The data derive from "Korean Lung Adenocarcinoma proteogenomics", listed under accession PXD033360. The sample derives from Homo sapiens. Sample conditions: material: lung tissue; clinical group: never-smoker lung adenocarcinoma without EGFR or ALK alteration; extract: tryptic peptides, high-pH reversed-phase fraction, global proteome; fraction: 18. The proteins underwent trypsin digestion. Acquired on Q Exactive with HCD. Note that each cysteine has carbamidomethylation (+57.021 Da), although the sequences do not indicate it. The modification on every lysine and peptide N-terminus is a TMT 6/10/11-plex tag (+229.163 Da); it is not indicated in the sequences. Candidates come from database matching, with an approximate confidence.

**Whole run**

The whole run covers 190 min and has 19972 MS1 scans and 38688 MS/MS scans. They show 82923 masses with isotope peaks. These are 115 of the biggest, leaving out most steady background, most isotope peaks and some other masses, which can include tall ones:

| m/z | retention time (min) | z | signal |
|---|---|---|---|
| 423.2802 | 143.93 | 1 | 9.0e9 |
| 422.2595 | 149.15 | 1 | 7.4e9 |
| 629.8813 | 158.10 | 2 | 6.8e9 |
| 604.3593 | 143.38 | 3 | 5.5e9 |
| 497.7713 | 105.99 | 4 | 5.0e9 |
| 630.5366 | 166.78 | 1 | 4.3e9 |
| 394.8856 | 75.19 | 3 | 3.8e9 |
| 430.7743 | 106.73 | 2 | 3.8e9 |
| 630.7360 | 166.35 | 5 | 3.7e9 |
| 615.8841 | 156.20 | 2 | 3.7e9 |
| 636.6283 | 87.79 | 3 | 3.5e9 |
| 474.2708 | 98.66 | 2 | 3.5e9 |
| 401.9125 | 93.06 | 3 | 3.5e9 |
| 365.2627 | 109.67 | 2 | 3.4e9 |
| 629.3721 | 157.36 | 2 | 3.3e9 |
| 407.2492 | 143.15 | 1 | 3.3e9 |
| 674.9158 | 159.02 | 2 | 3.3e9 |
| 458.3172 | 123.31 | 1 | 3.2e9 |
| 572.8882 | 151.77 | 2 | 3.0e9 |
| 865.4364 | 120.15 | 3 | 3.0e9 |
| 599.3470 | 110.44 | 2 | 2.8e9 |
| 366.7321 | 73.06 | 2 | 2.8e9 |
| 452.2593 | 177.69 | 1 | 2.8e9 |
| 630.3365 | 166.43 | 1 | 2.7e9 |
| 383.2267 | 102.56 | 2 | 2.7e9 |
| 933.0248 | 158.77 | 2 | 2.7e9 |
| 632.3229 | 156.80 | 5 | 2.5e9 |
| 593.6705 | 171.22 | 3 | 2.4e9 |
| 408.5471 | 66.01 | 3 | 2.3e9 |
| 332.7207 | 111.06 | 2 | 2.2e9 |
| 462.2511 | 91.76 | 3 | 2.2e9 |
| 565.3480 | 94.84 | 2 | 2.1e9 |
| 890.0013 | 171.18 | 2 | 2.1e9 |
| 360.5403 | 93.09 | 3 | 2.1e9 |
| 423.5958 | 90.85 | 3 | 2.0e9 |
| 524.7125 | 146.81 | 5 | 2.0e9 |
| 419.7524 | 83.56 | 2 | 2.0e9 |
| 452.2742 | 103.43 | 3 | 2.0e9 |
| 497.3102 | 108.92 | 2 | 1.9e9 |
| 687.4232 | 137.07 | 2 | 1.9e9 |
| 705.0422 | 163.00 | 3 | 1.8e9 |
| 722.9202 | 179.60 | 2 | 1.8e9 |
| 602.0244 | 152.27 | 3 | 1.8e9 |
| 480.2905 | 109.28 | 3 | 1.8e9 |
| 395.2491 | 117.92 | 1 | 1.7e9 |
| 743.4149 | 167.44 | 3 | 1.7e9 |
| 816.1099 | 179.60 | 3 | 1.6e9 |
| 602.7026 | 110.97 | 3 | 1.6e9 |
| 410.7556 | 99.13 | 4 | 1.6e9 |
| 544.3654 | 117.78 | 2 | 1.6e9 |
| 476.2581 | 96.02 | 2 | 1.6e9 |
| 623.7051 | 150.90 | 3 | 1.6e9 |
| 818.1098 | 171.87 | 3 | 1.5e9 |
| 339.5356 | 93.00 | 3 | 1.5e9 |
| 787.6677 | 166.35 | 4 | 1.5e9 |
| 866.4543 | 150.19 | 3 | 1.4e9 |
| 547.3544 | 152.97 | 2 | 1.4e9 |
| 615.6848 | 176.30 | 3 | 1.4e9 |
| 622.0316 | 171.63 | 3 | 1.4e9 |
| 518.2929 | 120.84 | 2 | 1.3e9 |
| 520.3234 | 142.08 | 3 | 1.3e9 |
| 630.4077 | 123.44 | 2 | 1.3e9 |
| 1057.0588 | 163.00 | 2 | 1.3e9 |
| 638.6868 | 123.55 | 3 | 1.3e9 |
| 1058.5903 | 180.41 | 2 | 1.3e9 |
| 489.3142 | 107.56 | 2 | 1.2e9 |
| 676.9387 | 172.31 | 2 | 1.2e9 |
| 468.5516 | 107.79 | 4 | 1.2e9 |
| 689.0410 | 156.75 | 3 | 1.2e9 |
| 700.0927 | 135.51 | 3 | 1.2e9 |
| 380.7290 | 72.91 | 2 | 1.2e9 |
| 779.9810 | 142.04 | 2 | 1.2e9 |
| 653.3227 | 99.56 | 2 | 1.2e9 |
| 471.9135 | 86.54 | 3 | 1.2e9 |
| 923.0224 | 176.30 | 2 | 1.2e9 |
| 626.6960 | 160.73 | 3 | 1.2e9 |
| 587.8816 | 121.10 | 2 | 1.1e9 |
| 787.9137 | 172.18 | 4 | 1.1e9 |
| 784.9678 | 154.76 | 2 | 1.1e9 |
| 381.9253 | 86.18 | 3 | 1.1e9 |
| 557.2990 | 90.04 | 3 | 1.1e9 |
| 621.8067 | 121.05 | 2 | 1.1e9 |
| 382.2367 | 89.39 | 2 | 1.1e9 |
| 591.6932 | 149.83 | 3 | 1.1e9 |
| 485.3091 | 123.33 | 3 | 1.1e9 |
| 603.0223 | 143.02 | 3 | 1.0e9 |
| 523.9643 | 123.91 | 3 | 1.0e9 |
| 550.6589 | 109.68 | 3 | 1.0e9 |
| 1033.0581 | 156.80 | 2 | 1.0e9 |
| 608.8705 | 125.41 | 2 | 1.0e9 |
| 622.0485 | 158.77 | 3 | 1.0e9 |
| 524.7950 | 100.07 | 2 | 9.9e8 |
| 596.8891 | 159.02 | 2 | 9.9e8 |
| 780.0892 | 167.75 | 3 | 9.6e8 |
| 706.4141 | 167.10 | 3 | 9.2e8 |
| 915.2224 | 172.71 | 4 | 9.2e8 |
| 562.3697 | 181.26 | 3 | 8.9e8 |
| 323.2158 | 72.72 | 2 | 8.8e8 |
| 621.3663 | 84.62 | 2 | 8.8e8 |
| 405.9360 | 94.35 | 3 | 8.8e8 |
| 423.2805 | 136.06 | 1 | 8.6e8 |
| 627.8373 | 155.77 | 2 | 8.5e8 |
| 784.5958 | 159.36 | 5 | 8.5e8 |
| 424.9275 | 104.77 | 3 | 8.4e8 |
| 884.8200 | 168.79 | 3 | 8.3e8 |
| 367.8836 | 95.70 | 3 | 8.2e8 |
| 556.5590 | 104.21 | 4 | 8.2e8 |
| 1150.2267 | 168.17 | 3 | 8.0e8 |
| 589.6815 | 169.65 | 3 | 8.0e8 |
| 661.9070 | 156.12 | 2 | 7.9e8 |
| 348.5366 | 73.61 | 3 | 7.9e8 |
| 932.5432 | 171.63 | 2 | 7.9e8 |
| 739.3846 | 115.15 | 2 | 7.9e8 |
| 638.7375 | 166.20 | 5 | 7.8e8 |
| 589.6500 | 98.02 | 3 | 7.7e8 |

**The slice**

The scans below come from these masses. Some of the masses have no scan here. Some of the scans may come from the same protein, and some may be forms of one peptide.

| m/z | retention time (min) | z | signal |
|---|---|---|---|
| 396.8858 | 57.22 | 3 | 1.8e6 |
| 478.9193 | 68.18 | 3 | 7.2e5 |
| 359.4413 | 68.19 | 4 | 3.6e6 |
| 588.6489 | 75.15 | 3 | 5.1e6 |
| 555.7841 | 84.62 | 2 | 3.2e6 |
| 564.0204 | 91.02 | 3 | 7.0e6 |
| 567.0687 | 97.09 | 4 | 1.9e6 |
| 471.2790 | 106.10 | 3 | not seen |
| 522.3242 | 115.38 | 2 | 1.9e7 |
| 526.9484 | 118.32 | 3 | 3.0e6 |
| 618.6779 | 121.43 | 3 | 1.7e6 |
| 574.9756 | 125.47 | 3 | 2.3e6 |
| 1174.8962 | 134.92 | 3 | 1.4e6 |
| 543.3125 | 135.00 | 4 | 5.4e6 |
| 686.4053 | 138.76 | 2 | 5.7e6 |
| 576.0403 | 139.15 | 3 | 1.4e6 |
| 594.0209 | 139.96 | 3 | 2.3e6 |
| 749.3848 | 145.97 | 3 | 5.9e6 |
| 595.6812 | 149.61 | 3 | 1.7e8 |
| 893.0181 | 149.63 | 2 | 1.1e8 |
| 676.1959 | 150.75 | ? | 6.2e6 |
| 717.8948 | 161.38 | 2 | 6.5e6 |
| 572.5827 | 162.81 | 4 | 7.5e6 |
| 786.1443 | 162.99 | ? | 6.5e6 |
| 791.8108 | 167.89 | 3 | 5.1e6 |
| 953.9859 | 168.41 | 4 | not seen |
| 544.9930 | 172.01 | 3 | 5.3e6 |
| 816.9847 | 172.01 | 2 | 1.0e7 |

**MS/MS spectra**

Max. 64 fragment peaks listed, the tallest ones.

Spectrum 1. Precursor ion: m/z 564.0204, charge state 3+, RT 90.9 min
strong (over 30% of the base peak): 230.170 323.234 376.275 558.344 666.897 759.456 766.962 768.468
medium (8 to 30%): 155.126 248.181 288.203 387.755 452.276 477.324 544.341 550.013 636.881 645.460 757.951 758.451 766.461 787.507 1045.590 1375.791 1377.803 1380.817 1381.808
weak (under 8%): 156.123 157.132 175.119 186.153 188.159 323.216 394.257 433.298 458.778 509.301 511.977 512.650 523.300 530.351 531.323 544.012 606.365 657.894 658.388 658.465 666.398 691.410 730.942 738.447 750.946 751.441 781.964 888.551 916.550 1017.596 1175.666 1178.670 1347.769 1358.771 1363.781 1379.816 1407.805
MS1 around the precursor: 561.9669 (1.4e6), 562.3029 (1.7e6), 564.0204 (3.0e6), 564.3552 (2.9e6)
Ions assigned:
intact tag 230.170
y3++ 323.234
y1+ 376.275
y4++ 387.755
b3++ 394.257
y5++ 452.276
b4++ 458.778
b5++ 523.300
parent-NH3+++ 558.344
y3+ 645.460
b7++ 657.894
b2+ 658.465
b3+ 787.507
a4+ 888.551
b4+ 916.550
a5+ 1017.596
b5+ 1045.590
Shortlist: {"AKEEELRK": 0.98}
Protein: KH domain-containing, RNA-binding, signal transduction-associated protein 1 (KHDRBS1, Q07666) (or a close relative)

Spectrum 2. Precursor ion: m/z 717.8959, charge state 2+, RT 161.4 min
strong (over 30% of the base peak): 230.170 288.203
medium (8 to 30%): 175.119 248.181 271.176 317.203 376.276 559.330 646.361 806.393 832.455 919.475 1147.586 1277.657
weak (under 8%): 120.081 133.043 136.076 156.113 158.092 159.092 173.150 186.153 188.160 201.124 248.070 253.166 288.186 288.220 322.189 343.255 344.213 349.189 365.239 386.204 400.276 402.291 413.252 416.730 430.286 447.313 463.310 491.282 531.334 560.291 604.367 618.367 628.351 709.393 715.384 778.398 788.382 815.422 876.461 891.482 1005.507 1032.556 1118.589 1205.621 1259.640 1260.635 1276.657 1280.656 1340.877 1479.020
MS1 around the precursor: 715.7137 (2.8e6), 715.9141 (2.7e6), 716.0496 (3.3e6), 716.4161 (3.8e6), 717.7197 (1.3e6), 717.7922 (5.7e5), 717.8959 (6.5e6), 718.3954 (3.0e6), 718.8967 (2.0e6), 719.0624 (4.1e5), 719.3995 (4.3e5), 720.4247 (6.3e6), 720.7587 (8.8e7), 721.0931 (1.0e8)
Ions assigned:
immonium C(cam) 133.043
y1-NH3+ 158.092
y1+ 175.119
intact tag 230.170
int. SC 248.070
y2-NH3+ 271.176
y2+ 288.203
b1+ 317.203
y3-NH3+ 386.204
a2+ 402.291
b2+ 430.286
a3+ 531.334
b3+ 559.330
a4+ 618.367
b4-H2O+ 628.351
b4+ 646.361
a5+ 778.398
b5-H2O+ 788.382
b5+ 806.393
y7+ 876.461
a6+ 891.482
b6+ 919.475
y8+ 1005.507
b7+ 1032.556
y9+ 1118.589
b8+ 1147.586
Shortlist: {"SLESCLLDLR": 0.99}
Protein: Protein FAM83H (FAM83H, Q6ZRV2)

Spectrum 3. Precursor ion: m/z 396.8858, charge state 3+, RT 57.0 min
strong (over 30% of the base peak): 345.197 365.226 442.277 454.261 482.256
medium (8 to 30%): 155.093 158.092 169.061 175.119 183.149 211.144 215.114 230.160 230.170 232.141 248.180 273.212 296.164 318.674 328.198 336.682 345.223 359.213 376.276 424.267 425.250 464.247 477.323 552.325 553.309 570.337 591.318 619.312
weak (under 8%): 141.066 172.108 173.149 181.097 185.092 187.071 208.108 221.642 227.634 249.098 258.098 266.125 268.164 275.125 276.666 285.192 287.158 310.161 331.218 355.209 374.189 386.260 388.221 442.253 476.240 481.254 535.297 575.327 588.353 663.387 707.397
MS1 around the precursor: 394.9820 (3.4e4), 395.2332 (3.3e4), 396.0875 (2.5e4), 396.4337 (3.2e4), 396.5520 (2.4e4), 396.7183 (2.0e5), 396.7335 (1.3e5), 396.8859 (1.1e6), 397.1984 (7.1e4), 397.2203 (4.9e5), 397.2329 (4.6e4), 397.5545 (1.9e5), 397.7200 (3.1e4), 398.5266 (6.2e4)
Ions assigned:
y1-NH3+ 158.092
y1+ 175.119
int. PL-CO 183.149
int. PL 211.144
y2-NH3+ 215.114
y4++ 221.642
intact tag 230.170
y2+ 232.141
int. HQ 266.125
int. PLG 268.164
int. HH 275.125
b3++ 310.161
y3-NH3+ 328.198
b1+ 345.197
y3+ 345.223
b4++ 374.189
y4-H2O+ 424.267
y4-NH3+ 425.250
y4+ 442.277
a2+ 454.261
b2-H2O+ 464.247
b2+ 482.256
y5-NH3+ 553.309
y5+ 570.337
a3+ 591.318
b3+ 619.312
y6+ 707.397
Shortlist: {"DHHQPLGR": 0.99}
Protein: 28S rRNA (cytosine(4447)-C(5))-methyltransferase (NOP2, P46087)

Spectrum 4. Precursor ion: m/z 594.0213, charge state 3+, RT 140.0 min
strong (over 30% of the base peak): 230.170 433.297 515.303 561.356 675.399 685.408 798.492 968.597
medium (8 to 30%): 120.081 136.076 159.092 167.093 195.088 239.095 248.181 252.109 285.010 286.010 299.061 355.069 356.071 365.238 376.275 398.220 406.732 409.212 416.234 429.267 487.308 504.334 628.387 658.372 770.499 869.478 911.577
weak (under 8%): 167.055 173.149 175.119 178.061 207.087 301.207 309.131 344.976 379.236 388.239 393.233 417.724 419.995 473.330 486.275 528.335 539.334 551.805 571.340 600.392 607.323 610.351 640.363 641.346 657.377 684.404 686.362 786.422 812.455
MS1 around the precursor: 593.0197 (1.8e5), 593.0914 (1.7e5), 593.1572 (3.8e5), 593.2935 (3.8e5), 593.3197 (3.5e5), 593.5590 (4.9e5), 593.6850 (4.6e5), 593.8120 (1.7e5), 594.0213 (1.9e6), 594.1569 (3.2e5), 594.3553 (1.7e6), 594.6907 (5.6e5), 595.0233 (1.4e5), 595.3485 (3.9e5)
Ions assigned:
int. GH-CO 167.093
int. GH 195.088
intact tag 230.170
int. HN 252.109
int. GHN 309.131
y1+ 376.275
a2+ 388.239
b2-H2O+ 398.220
y6++ 406.732
b2+ 416.234
y2+ 433.297
a3+ 487.308
y3+ 504.334
b3+ 515.303
y4+ 561.356
a4+ 600.392
b10++ 610.351
b4+ 628.387
y5-NH3+ 658.372
y5+ 675.399
b5+ 685.408
a6+ 770.499
b6+ 798.492
y6+ 812.455
y7+ 869.478
b7+ 911.577
b8+ 968.597
Shortlist: {"GEVLGLLGHNGAGK": 0.90, "GEVIGLLGHNGAGK": 0.05}
The I/L forms fit the peaks equally well.
Protein: ABC-type organic anion transporter ABCA8 (ABCA8, O94911) (or a close relative)

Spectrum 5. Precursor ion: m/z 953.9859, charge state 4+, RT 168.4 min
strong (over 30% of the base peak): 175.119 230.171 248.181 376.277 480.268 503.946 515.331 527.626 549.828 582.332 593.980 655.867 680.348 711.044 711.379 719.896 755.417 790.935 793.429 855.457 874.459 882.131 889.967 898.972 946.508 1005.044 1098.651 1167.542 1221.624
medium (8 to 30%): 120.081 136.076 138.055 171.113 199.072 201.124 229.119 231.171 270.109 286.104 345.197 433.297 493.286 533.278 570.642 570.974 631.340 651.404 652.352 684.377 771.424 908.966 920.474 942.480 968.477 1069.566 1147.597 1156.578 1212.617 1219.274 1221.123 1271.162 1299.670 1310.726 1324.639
Ions assigned:
immonium F 120.081
immonium Y 136.076
y1+ 175.119
intact tag 230.171
b1+ 345.197
y5+ 515.331
b3+ 533.278
y10++ 582.332
a4+ 652.352
b4+ 680.348
y18+++ 711.044
y18+++ 13C 711.379
b5+ 793.429
b9+ 1167.542
Shortlist: {"DTSFLGSDDIGNIDVREPELEDLTRYDVGAIR as its M+3 isotope": 0.75, "DTSFLGSDDIGN[+0.9840]IDVREPELEDLTRYDVGAIR as its M+2 isotope": 0.15}
Deamidation and a 13C precursor both add about 1 Da.
Protein: E3 SUMO-protein ligase RanBP2 (RANBP2, P49792)

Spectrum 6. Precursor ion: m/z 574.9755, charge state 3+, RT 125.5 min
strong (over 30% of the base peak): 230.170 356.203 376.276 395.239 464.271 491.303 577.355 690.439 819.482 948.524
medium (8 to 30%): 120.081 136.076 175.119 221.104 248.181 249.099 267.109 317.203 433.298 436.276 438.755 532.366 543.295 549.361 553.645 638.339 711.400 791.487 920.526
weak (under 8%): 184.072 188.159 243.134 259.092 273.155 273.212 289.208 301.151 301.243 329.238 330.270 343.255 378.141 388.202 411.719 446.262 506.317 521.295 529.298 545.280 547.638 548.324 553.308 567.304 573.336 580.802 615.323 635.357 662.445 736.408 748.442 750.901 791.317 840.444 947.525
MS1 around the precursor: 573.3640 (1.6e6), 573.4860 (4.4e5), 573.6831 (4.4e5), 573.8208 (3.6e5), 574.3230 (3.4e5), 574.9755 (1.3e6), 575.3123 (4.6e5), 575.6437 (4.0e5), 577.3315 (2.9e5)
Ions assigned:
immonium F 120.081
intact tag 230.170
int. LE 243.134
int. EH-H2O 249.099
int. EE 259.092
int. EH 267.109
a1+ 289.208
b1+ 317.203
y4-CH4SO++ 356.203
y1+ 376.276
y4++ 388.202
a2+ 436.276
b2-H2O+ 446.262
b2+ 464.271
y2+ 491.303
b7++ 543.295
a3+ 549.361
parent-CH4SO+++ 553.645
b3+ 577.355
y3+ 638.339
a4+ 662.445
b4+ 690.439
y4-CH4SO+ 711.400
a5+ 791.487
b5+ 819.482
y5-CH4SO+ 840.444
a6+ 920.526
b6+ 948.524
Shortlist: {"SFILEEHM[+15.9949]DK": 0.99}
Protein: 3-hydroxyisobutyryl-CoA hydrolase, mitochondrial (HIBCH, Q6NVY1)

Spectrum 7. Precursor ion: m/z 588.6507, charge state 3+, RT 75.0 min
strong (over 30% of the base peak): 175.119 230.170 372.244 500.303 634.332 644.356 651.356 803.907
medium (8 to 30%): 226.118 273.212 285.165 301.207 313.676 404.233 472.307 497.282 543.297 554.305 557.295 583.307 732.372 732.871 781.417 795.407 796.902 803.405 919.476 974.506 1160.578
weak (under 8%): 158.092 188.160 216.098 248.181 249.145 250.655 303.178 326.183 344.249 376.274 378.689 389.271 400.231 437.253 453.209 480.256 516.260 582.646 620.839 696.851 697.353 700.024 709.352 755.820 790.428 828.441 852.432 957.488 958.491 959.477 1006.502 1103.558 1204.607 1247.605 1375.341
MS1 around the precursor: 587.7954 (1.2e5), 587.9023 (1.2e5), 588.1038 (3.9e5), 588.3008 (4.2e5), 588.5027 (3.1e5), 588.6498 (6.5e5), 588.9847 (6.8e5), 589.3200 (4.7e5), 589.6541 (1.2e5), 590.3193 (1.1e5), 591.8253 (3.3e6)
Ions assigned:
y1-NH3+ 158.092
y1+ 175.119
int. QS 216.098
int. PQ 226.118
intact tag 230.170
y4++ 249.145
a1+ 273.212
y2-H2O+ 285.165
b1+ 301.207
y2+ 303.178
y6++ 326.183
a2+ 344.249
b2+ 372.244
y3+ 400.231
y7++ 404.233
a3+ 472.307
y4-NH3+ 480.256
y4+ 497.282
b3+ 500.303
y5+ 554.305
b9++ 557.295
parent-H2O+++ 582.646
b11++ 634.332
b5+ 644.356
y6+ 651.356
y13++ 696.851
y13++ 13C 697.353
y14++ 732.372
y14++ 13C 732.871
y7-NH3+ 790.428
b14++ 795.407
b7+ 828.441
y8-NH3+ 919.476
b8+ 957.488
b8+ 13C 958.491
y9-NH3+ 1006.502
y10-NH3+ 1103.558
y11-NH3+ 1160.578
y12-NH3+ 1247.605
Shortlist: {"AAQSGPSERPGPPQR": 0.99}
Protein: Disintegrin and metalloproteinase domain-containing protein 15 (ADAM15, Q13444)

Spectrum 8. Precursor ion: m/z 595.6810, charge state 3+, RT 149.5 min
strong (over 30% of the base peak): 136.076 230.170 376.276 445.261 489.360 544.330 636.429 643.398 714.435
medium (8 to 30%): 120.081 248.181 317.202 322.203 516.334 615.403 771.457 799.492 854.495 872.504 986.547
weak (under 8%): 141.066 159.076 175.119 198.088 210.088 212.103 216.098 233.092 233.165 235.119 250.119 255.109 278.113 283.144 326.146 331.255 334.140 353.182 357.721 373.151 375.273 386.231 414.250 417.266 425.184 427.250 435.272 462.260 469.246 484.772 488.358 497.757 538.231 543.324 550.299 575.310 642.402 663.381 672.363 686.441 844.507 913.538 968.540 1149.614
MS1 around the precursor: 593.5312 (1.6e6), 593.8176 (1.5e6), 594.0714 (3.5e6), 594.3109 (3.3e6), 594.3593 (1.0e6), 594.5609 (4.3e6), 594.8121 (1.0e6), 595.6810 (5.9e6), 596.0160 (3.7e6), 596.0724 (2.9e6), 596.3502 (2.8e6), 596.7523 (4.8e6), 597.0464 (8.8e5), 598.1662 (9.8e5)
Ions assigned:
immonium F 120.081
immonium Y 136.076
int. GT-H2O 141.066
int. GT 159.076
int. TN-H2O 198.088
int. TN 216.098
intact tag 230.170
int. NY-CO 250.119
int. NY 278.113
b1+ 317.202
y1+ 376.276
a2+ 417.266
int. NYF 425.184
b2-H2O+ 427.250
b2+ 445.261
y2+ 489.360
a3+ 516.334
b3+ 544.330
a4+ 615.403
y3+ 636.429
b4+ 643.398
a5+ 686.441
b5+ 714.435
b6+ 771.457
y4+ 799.492
a7+ 844.507
b7-H2O+ 854.495
b7+ 872.504
y5+ 913.538
b8-H2O+ 968.540
b8+ 986.547
b9+ 1149.614
Shortlist: {"SQVVAGTNYFIK": 0.99}
Protein: Cystatin-B (CSTB, P04080)

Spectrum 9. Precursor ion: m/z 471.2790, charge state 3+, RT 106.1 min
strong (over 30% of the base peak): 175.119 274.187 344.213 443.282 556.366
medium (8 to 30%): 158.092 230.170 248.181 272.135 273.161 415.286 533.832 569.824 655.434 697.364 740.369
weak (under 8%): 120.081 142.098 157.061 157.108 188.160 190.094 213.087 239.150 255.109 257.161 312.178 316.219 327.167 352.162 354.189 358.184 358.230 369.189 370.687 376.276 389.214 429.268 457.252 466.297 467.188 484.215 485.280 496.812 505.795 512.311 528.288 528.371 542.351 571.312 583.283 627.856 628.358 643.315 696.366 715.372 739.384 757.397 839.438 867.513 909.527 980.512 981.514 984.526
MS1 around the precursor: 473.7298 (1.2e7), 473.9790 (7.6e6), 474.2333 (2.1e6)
Ions assigned:
y1-H2O+ 157.108
y1-NH3+ 158.092
y1+ 175.119
int. PD 213.087
intact tag 230.170
y2-NH3+ 257.161
int. DR 272.135
y4++ 273.161
y2+ 274.187
a1+ 316.219
b1+ 344.213
int. PDR 369.189
y6-NH3++ 370.687
y3+ 389.214
a2+ 415.286
b2+ 443.282
int. PDRD 484.215
y8++ 485.280
b7++ 512.311
y4-NH3+ 528.288
a3+ 528.371
b3+ 556.366
b8++ 569.824
int. PDRDV 583.283
y5-NH3+ 643.315
b4+ 655.434
y6-H2O+ 739.384
y6-NH3+ 740.369
y6+ 757.397
y7-NH3+ 839.438
b6+ 867.513
Shortlist: {"NVLVPDRDVR": 0.99}
Protein: Huntingtin (HTT, P42858)

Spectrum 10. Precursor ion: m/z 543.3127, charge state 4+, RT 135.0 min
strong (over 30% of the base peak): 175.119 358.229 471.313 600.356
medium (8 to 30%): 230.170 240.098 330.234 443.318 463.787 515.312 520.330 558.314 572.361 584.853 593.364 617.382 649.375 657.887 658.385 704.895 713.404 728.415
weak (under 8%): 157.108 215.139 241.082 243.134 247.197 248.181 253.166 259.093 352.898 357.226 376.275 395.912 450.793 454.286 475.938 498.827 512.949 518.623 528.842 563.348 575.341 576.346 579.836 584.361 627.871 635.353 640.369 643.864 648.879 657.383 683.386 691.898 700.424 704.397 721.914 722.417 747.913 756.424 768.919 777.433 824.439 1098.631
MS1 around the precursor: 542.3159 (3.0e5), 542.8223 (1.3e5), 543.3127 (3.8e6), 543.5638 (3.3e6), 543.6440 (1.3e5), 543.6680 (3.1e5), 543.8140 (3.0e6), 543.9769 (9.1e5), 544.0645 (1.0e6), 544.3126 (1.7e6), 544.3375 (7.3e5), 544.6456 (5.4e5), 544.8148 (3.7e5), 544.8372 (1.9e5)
Ions assigned:
y1-H2O+ 157.108
y1+ 175.119
int. LE-CO 215.139
intact tag 230.170
int. EE-H2O 241.082
int. LE 243.134
int. EE 259.093
a1+ 330.234
y8+++ 352.898
b1+ 358.229
y9+++ 395.912
a2+ 443.318
b2-NH3+ 454.286
y7-NH3++ 463.787
b2+ 471.313
y8-NH3++ 520.330
y8++ 528.842
y4-NH3+ 558.314
a3+ 572.361
y4+ 575.341
y9-H2O++ 584.361
y9-NH3++ 584.853
y9++ 593.364
b3+ 600.356
y10-H2O++ 648.879
y10-NH3++ 649.375
y5-NH3+ 657.383
y10++ 657.887
y10++ 13C 658.385
y11-NH3++ 713.404
y11++ 721.914
y11++ 13C 722.417
b4+ 728.415
y12-NH3++ 777.433
Shortlist: {"QLEQQEEILRVPFRR": 0.99}
Protein: Endoplasmic reticulum lectin 1 (ERLEC1, Q96DZ1)

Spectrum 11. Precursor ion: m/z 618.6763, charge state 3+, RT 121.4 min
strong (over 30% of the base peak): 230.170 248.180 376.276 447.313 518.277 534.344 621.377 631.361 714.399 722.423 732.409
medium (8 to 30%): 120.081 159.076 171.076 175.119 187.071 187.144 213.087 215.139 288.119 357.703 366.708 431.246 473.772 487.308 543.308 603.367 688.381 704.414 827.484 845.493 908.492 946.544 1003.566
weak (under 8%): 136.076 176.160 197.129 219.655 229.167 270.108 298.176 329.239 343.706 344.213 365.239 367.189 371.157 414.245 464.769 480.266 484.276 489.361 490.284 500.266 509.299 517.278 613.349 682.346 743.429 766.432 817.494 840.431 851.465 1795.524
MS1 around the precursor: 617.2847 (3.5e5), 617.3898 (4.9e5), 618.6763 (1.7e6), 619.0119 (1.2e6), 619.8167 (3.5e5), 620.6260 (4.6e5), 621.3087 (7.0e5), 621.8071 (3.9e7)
Ions assigned:
int. TG 159.076
int. GE 187.071
int. LT-CO 187.144
int. LT-H2O 197.129
int. LT 215.139
intact tag 230.170
int. TGE-H2O 270.108
int. TGE 288.119
b1+ 344.213
y1+ 376.276
b2+ 431.246
y2+ 447.313
a3+ 490.284
b3-H2O+ 500.266
b3+ 518.277
y3+ 534.344
y4-H2O+ 603.367
b4-H2O+ 613.349
y4+ 621.377
b4+ 631.361
y5-H2O+ 704.414
b5-H2O+ 714.399
y5+ 722.423
b5+ 732.409
a6+ 817.494
b6-H2O+ 827.484
b6+ 845.493
y6+ 851.465
y7+ 908.492
b7+ 946.544
b8+ 1003.566
Shortlist: {"NSSLTLTGETSSAK": 0.99}
Protein: Intraflagellar transport protein 43 homolog (IFT43, Q96FT9)

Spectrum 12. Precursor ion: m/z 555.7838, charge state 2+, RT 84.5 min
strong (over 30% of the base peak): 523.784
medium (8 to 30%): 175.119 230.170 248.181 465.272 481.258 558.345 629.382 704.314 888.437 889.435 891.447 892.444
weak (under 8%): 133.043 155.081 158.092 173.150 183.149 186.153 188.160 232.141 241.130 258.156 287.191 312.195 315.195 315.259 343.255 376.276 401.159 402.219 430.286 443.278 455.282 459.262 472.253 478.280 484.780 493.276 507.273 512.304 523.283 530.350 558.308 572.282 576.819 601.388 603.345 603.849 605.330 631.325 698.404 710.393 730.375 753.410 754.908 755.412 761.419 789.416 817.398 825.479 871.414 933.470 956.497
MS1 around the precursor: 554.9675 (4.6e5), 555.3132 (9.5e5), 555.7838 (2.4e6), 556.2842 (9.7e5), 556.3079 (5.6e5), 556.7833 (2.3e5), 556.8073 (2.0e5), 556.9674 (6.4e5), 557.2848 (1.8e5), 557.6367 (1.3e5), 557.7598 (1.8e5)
Ions assigned:
immonium C(cam) 133.043
y1-NH3+ 158.092
y1+ 175.119
intact tag 230.170
y2-CH4SO+ 258.156
a1+ 315.259
b1+ 343.255
b2+ 430.286
parent-CH4SO++ 523.784
a3+ 530.350
b3+ 558.345
a4+ 601.388
b4+ 629.382
y6-CH4SO+ 704.314
a5+ 761.419
b5+ 789.416
Shortlist: {"LSQACM[+15.9949]R": 0.90}
Protein: 3-hydroxyisobutyryl-CoA hydrolase, mitochondrial (HIBCH, Q6NVY1)

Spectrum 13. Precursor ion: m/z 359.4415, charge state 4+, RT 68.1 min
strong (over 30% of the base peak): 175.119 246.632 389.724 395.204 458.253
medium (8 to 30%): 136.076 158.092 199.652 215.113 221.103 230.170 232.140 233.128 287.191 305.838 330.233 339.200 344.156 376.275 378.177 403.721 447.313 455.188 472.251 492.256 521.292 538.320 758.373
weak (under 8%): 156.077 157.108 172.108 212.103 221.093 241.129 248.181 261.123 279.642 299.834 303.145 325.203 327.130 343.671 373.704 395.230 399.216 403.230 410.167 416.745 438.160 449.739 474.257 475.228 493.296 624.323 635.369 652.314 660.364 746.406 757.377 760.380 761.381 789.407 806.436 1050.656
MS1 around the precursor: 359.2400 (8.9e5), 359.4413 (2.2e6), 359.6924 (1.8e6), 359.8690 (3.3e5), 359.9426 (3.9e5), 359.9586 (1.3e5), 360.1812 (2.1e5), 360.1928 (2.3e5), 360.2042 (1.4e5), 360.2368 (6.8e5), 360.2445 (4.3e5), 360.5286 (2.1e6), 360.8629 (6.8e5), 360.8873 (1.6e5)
Ions assigned:
immonium Y 136.076
y1-H2O+ 157.108
y1-NH3+ 158.092
y1+ 175.119
y2-NH3+ 215.113
int. YG 221.093
intact tag 230.170
y2+ 232.140
int. PY-CO 233.128
y4++ 246.632
int. PY 261.123
b1+ 287.191
a2+ 330.233
b4++ 339.200
y3-NH3+ 378.177
y3+ 395.204
b5++ 403.721
b6++ 472.251
y4-NH3+ 475.228
y4+ 492.256
a3+ 493.296
b3+ 521.292
b4-NH3+ 660.364
b5-NH3+ 789.407
b5+ 806.436
Shortlist: {"GAYREHPYGR": 0.99}
Protein: KH domain-containing, RNA-binding, signal transduction-associated protein 1 (KHDRBS1, Q07666)

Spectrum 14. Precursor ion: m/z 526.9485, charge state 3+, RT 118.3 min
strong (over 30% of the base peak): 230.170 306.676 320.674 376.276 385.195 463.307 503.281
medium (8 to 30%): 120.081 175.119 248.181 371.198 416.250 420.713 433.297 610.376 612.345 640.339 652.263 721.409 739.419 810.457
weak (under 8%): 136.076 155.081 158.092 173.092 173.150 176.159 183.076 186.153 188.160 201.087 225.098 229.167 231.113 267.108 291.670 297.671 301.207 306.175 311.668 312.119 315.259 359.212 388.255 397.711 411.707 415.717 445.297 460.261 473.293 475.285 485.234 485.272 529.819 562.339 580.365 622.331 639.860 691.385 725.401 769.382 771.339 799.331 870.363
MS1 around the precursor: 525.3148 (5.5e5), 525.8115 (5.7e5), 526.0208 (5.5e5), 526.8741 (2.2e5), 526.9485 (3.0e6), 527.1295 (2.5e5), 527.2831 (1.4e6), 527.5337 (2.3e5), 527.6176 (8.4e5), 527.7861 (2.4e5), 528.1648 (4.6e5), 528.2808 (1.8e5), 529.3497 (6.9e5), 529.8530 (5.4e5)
Ions assigned:
immonium F 120.081
int. EA-CO 173.092
int. EA-H2O 183.076
int. EA 201.087
int. SH 225.098
intact tag 230.170
int. HE 267.108
b3-H2O++ 311.668
b3++ 320.674
y1+ 376.276
b4++ 385.195
a1+ 388.255
b5-H2O++ 411.707
b1+ 416.250
b5++ 420.713
y2-H2O+ 445.297
y2+ 463.307
a2+ 475.285
b6++ 485.234
b2-H2O+ 485.272
b2+ 503.281
y3+ 610.376
a3+ 612.345
b3-H2O+ 622.331
b3+ 640.339
y4-H2O+ 721.409
y4+ 739.419
b4+ 769.382
y5+ 810.457
Shortlist: {"WSHEAEFSK": 0.99}
Protein: Diacylglycerol lipase-beta (DAGLB, Q8NCG7)

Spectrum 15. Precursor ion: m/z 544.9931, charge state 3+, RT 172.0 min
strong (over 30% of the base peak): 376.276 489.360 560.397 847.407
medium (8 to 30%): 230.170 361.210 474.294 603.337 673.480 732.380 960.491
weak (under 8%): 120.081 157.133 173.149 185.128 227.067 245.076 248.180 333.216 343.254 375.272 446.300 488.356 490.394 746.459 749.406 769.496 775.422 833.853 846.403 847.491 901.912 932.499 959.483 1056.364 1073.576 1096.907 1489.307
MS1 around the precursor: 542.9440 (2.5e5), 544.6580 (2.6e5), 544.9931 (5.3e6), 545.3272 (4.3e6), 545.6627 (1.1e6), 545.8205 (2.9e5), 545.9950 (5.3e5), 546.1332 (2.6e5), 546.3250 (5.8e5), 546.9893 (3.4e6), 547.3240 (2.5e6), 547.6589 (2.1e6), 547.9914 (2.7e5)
Ions assigned:
int. LA-CO 157.133
int. LA 185.128
int. ED-H2O 227.067
intact tag 230.170
int. ED 245.076
a1+ 333.216
b1+ 361.210
y1+ 376.276
a2+ 446.300
b2+ 474.294
y2+ 489.360
y3+ 560.397
b3+ 603.337
y4+ 673.480
b4+ 732.380
b5+ 847.407
a6+ 932.499
b6+ 960.491
b7+ 1073.576
Shortlist: {"MLEEDLLALK": 0.99}
Protein: 3-hydroxyisobutyryl-CoA hydrolase, mitochondrial (HIBCH, Q6NVY1)

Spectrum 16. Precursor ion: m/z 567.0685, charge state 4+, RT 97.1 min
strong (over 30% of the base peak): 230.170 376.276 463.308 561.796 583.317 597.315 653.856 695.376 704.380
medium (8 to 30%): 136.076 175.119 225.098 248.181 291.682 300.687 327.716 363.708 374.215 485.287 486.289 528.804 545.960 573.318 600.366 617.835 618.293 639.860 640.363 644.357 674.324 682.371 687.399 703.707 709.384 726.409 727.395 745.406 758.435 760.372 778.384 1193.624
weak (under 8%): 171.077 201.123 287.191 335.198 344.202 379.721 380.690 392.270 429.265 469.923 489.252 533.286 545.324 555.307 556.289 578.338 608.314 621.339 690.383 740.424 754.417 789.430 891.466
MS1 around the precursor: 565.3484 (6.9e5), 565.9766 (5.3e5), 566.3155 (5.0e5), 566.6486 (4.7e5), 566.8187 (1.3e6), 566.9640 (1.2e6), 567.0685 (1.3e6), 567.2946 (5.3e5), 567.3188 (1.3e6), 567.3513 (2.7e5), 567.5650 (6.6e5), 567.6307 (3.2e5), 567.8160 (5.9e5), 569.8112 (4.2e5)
Ions assigned:
int. TV 201.123
int. SH 225.098
intact tag 230.170
b1+ 287.191
y3-H2O++ 291.682
y3++ 300.687
y4-H2O++ 335.198
y4++ 344.202
b5++ 363.708
y1+ 376.276
y5++ 379.721
y2+ 463.308
b9-NH3++ 489.252
b10++ 533.286
b11++ 561.796
b12++ 597.315
y3+ 600.366
b13++ 653.856
y4+ 687.399
b14-H2O++ 695.376
b14++ 704.380
b5-NH3+ 709.384
b5+ 726.409
y5-H2O+ 740.424
b15-NH3++ 745.406
y5+ 758.435
b16++ 789.430
b12+ 1193.624
Shortlist: {"GPARDPGGGAGAITVASHSK as its M+1 isotope": 0.99}
Protein: Protein FAM83H (FAM83H, Q6ZRV2)

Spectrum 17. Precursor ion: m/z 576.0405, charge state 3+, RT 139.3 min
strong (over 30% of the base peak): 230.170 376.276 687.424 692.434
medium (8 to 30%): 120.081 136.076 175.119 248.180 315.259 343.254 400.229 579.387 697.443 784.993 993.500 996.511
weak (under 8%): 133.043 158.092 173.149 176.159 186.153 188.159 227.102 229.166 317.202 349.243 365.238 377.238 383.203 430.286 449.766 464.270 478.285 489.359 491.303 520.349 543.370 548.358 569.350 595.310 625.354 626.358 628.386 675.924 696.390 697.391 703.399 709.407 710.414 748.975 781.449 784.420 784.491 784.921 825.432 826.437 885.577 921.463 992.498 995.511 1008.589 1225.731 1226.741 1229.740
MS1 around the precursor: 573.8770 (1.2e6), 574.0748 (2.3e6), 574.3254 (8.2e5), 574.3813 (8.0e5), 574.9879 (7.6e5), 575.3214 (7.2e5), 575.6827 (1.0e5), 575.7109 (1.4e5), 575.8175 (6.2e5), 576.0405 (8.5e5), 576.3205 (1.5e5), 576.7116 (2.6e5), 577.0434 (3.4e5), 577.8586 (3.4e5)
Ions assigned:
intact tag 230.170
a1+ 315.259
b1+ 343.254
y1+ 376.276
y2+ 491.303
b5++ 520.349
b3+ 569.350
y6++ 579.387
b8++ 675.924
y4+ 687.424
y8++ 692.434
int. PELK 697.443
Shortlist: {"LPELKPVDK": 0.99}
Protein: ATP-binding cassette sub-family F member 3 (ABCF3, Q9NUQ8)

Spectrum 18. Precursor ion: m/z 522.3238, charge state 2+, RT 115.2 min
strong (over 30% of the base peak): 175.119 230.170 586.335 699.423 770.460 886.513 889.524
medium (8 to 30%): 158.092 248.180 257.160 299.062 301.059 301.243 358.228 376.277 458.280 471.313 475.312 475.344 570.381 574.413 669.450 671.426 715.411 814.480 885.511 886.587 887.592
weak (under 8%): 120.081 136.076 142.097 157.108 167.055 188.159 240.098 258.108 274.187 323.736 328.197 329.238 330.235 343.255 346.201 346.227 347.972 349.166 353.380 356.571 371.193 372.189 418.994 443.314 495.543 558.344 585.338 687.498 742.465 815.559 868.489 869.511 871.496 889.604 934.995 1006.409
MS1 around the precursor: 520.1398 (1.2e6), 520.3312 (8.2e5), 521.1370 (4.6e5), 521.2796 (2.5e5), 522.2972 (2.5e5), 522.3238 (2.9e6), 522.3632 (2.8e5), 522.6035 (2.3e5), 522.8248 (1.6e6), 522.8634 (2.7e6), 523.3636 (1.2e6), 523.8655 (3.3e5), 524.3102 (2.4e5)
Ions assigned:
y1-H2O+ 157.108
y1-NH3+ 158.092
y1+ 175.119
intact tag 230.170
y2-NH3+ 257.160
y2+ 274.187
a1+ 301.243
y3-NH3+ 328.197
b1+ 329.238
int. EQL 371.193
b2+ 458.280
a3+ 558.344
b3+ 586.335
a4+ 671.426
b4+ 699.423
y6+ 715.411
a5+ 742.465
b5+ 770.460
Shortlist: {"VEQLAVR": 0.95}
Protein: E3 SUMO-protein ligase RanBP2 (RANBP2, P49792)

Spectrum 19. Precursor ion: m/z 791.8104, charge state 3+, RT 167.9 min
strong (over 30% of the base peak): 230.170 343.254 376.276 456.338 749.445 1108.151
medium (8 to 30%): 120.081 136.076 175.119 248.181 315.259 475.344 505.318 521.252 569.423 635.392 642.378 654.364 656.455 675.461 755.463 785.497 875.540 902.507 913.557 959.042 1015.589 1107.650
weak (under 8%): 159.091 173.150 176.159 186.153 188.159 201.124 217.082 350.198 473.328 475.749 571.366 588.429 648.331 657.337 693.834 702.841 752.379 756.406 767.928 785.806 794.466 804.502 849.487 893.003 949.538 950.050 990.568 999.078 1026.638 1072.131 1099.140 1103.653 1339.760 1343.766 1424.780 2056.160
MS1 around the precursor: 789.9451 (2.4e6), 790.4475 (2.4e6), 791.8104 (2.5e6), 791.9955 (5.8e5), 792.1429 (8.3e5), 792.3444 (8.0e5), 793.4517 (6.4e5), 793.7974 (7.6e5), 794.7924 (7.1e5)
Ions assigned:
int. LS 201.124
int. SE 217.082
intact tag 230.170
a1+ 315.259
b1+ 343.254
y1+ 376.276
b2+ 456.338
y2+ 475.344
b3+ 569.423
y3+ 588.429
b9++ 635.392
b4+ 656.455
y4+ 675.461
b11++ 749.445
b5+ 785.497
parent-NH3+++ 785.806
y12++ 794.466
y5+ 804.502
b13++ 849.487
y6+ 875.540
b14++ 893.003
y14++ 902.507
b6+ 913.557
b15++ 949.538
y15-H2O++ 950.050
y15++ 959.042
y7+ 990.568
b16++ 999.078
y16++ 1015.589
b7+ 1026.638
y8+ 1103.653
Shortlist: {"LLLSEQLSRLDAESLVK as its M+1 isotope": 0.99}
Protein: Huntingtin (HTT, P42858)

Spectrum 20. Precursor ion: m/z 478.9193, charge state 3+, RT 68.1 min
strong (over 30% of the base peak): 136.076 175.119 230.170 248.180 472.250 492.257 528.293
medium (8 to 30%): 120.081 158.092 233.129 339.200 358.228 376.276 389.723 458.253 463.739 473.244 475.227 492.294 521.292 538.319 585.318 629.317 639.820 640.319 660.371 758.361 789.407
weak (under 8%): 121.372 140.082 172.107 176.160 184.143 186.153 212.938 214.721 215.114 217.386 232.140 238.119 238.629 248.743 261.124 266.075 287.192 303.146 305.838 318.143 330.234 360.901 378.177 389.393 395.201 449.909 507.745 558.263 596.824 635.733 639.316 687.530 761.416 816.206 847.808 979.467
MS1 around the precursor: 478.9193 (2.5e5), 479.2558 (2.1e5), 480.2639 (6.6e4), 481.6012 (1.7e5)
The same neutral mass as scan 13, in a different charge state and at about the same time. Shared peaks include scan 13's b1+, b3+, b4++, b6++, y1+, y2+, y3+ and y4+.
Ions assigned:
immonium Y 136.076
y1-NH3+ 158.092
y1+ 175.119
y2-NH3+ 215.114
intact tag 230.170
y2+ 232.140
int. PY-CO 233.129
y4-NH3++ 238.119
int. PY 261.124
b1+ 287.192
int. PYG 318.143
a2+ 330.234
b4++ 339.200
b2+ 358.228
y3-NH3+ 378.177
y3+ 395.201
b6-NH3++ 463.739
b6++ 472.250
parent-NH3+++ 473.244
y4-NH3+ 475.227
y4+ 492.257
b3+ 521.292
y5+ 629.317
b4-NH3+ 660.371
y6+ 758.361
b5-NH3+ 789.407
Shortlist: {"GAYREHPYGR": 0.99}
Protein: KH domain-containing, RNA-binding, signal transduction-associated protein 1 (KHDRBS1, Q07666)

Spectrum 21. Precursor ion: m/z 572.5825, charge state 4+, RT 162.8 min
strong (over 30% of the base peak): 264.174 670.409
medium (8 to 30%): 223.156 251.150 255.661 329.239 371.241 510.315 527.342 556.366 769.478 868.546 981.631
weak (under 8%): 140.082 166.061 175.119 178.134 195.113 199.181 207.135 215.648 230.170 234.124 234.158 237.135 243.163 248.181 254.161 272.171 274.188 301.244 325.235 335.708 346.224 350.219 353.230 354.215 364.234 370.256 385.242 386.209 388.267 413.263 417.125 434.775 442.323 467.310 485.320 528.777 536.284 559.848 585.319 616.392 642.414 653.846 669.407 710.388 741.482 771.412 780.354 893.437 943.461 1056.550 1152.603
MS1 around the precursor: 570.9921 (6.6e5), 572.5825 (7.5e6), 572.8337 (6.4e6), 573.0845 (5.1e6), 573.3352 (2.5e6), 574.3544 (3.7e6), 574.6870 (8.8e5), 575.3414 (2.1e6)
Ions assigned:
y1+ 175.119
y3-NH3++ 207.135
y3++ 215.648
int. IH-CO 223.156
intact tag 230.170
int. IH 251.150
int. PR 254.161
y4-NH3++ 255.661
y4++ 264.174
y2+ 274.188
a1+ 301.244
b1+ 329.239
int. VIH 350.219
int. PRV 353.230
int. IHL 364.234
y6++ 386.209
y3-NH3+ 413.263
int. GDED 417.125
b2+ 442.323
y4-NH3+ 510.315
y4+ 527.342
y9++ 528.777
b3+ 556.366
b8++ 559.848
y10++ 585.319
b9++ 616.392
a4+ 642.414
y11++ 653.846
b4+ 670.409
y12++ 710.388
a5+ 741.482
b5+ 769.478
y6+ 771.412
b6+ 868.546
y8+ 943.461
b7+ 981.631
y9+ 1056.550
y10-NH3+ 1152.603
Shortlist: {"VLNNVVIHLLGDEDPRVR": 0.99}
Protein: Huntingtin (HTT, P42858)

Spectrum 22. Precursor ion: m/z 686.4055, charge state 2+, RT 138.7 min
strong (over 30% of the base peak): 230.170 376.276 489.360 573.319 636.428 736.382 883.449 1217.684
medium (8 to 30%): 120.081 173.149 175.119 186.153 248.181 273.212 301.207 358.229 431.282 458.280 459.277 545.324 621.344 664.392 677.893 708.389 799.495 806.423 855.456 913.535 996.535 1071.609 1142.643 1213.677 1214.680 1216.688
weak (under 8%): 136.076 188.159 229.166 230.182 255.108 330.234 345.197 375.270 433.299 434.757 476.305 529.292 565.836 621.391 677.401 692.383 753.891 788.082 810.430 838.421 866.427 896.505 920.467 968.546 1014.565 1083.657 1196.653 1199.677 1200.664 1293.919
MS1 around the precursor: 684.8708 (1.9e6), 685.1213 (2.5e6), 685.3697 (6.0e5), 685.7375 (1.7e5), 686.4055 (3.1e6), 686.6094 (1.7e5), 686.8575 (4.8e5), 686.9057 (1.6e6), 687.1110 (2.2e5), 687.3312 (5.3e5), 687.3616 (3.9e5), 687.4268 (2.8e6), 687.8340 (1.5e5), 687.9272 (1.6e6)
Compared with scan 8, the neutral mass is about 413.22 Da lighter. The peaks in common include scan 8's y1+, y2+, y3+, y4+ and y5+. Moved by the same mass: that scan's b5+ to 301.207 (b1+ here), b6+ to 358.229 (b2+ here), b7+ to 459.277 (b3+ here), b8+ to 573.319 (b4+ here), b9+ to 736.382 (b5+ here).
Ions assigned:
immonium F 120.081
immonium Y 136.076
intact tag 230.170
a1+ 273.212
b1+ 301.207
a2+ 330.234
b2+ 358.229
y1+ 376.276
a3+ 431.282
b3+ 459.277
y2+ 489.360
a4+ 545.324
b4+ 573.319
y3+ 636.428
parent-H2O++ 677.401
parent-NH3++ 677.893
a5+ 708.389
b5+ 736.382
y4+ 799.495
a6+ 855.456
b6-NH3+ 866.427
b6+ 883.449
y5-NH3+ 896.505
y5+ 913.535
a7+ 968.546
b7+ 996.535
y7+ 1071.609
Shortlist: {"AGTNYFIK": 0.99}
Protein: Cystatin-B (CSTB, P04080)

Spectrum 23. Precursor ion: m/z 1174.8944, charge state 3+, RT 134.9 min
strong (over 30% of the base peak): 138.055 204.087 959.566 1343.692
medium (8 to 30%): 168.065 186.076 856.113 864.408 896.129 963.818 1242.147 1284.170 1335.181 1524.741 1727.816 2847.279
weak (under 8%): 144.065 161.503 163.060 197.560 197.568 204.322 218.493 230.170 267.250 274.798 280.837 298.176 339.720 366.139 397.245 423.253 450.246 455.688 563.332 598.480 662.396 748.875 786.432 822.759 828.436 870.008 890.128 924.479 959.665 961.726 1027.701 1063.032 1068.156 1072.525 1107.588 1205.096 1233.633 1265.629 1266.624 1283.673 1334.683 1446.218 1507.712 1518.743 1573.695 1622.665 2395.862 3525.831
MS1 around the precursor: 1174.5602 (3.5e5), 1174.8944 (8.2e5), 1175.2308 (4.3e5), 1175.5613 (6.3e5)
Ions assigned:
HexNAc fragment oxonium 138.055
HexNAc fragment oxonium 144.065
HexNAc-2H2O oxonium 168.065
HexNAc-H2O oxonium 186.076
HexNAc oxonium 204.087
intact tag 230.170
int. PSL 298.176
HexHexNAc oxonium 366.139
int. PSLV 397.245
y8-NH3++ 423.253
y4+ 450.246
y5+ 563.332
y6+ 662.396
Y0+++ 828.436
Y1+++ 896.129
y9+ 959.566
Y2+++ 963.818
b6+ 1107.588
Y0++ 1242.147
Y1++ 1343.692
b10-NH3+ 1507.712
b10+ 1524.741
Shortlist: {"SSCGKENTSDPSLVIAFGR, glycosylated (about 1038 Da of glycan, composition uncertain), taking the precursor as the M+1 isotope peak": 0.90}
Protein: Lysosome-associated membrane glycoprotein 1 (LAMP1, P11279)

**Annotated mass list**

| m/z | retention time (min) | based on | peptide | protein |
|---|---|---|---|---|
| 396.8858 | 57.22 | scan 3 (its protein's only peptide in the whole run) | DHHQPLGR | NOP2 (rests on one peptide) |
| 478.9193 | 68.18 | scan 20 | GAYREHPYGR | KHDRBS1 |
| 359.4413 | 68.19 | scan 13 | GAYREHPYGR | KHDRBS1 |
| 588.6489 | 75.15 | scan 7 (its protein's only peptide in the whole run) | AAQSGPSERPGPPQR | ADAM15 (rests on one peptide) |
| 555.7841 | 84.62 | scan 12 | LSQACM[+15.9949]R | HIBCH |
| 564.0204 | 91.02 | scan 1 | AKEEELRK | KHDRBS1 (or a close relative) |
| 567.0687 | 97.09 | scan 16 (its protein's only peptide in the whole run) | GPARDPGGGAGAITVASHSK as its M+1 isotope | FAM83H (rests on one peptide) |
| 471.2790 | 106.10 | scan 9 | NVLVPDRDVR | HTT |
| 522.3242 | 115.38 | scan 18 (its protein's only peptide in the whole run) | VEQLAVR | RANBP2 (rests on one peptide) |
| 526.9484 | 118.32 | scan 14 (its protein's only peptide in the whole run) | WSHEAEFSK | DAGLB (rests on one peptide) |
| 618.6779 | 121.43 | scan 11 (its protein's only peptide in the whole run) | NSSLTLTGETSSAK | IFT43 (rests on one peptide) |
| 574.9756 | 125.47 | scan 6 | SFILEEHM[+15.9949]DK | HIBCH |
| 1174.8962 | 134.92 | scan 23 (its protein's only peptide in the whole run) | SSCGKENTSDPSLVIAFGR, glycosylated (about 1038 Da of glycan, composition uncertain), taking the precursor as the M+1 isotope peak | LAMP1 (rests on one peptide) |
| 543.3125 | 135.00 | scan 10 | QLEQQEEILRVPFRR | ERLEC1 |
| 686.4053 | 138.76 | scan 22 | AGTNYFIK | CSTB |
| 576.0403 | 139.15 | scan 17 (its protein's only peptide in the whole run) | LPELKPVDK | ABCF3 (rests on one peptide) |
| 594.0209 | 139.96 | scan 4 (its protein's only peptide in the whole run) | GEVLGLLGHNGAGK | ABCA8 (or a close relative) (rests on one peptide) |
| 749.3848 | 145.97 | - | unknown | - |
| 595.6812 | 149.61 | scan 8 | SQVVAGTNYFIK | CSTB |
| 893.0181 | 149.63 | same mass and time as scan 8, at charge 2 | SQVVAGTNYFIK | CSTB |
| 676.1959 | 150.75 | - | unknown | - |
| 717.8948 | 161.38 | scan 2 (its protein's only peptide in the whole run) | SLESCLLDLR | FAM83H (rests on one peptide) |
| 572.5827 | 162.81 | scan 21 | VLNNVVIHLLGDEDPRVR | HTT |
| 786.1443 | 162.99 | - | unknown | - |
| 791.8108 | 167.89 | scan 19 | LLLSEQLSRLDAESLVK as its M+1 isotope | HTT |
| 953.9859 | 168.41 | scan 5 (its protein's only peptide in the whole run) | DTSFLGSDDIGNIDVREPELEDLTRYDVGAIR as its M+3 isotope (uncertain) | RANBP2 (rests on one peptide) |
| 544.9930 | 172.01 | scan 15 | MLEEDLLALK | HIBCH |
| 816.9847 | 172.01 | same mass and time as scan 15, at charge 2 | MLEEDLLALK | HIBCH |

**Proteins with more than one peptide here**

- Scans 1, 13 and 20: 2 peptides of KH domain-containing, RNA-binding, signal transduction-associated protein 1 (KHDRBS1, Q07666). These scans cover residues 207-214 and 433-442 of its 443 residues. 1 of the peptides could also come from a close relative.
- Scans 2 and 16: 2 peptides of Protein FAM83H (FAM83H, Q6ZRV2). These scans cover residues 743-762 and 785-794 of its 1179 residues.
- Scans 5 and 18: 2 peptides of E3 SUMO-protein ligase RanBP2 (RANBP2, P49792). These scans cover residues 397-428 and 3017-3023 of its 3224 residues.
- Scans 6, 12 and 15: 3 peptides of 3-hydroxyisobutyryl-CoA hydrolase, mitochondrial (HIBCH, Q6NVY1). These scans cover residues 224-233, 258-267 and 332-338 of its 386 residues.
- Scans 8 and 22: 2 peptides of Cystatin-B (CSTB, P04080). These scans cover residues 45-56 of its 98 residues.
- Scans 9, 19 and 21: 3 peptides of Huntingtin (HTT, P42858). These scans cover residues 699-708, 907-924 and 2885-2901 of its 3142 residues.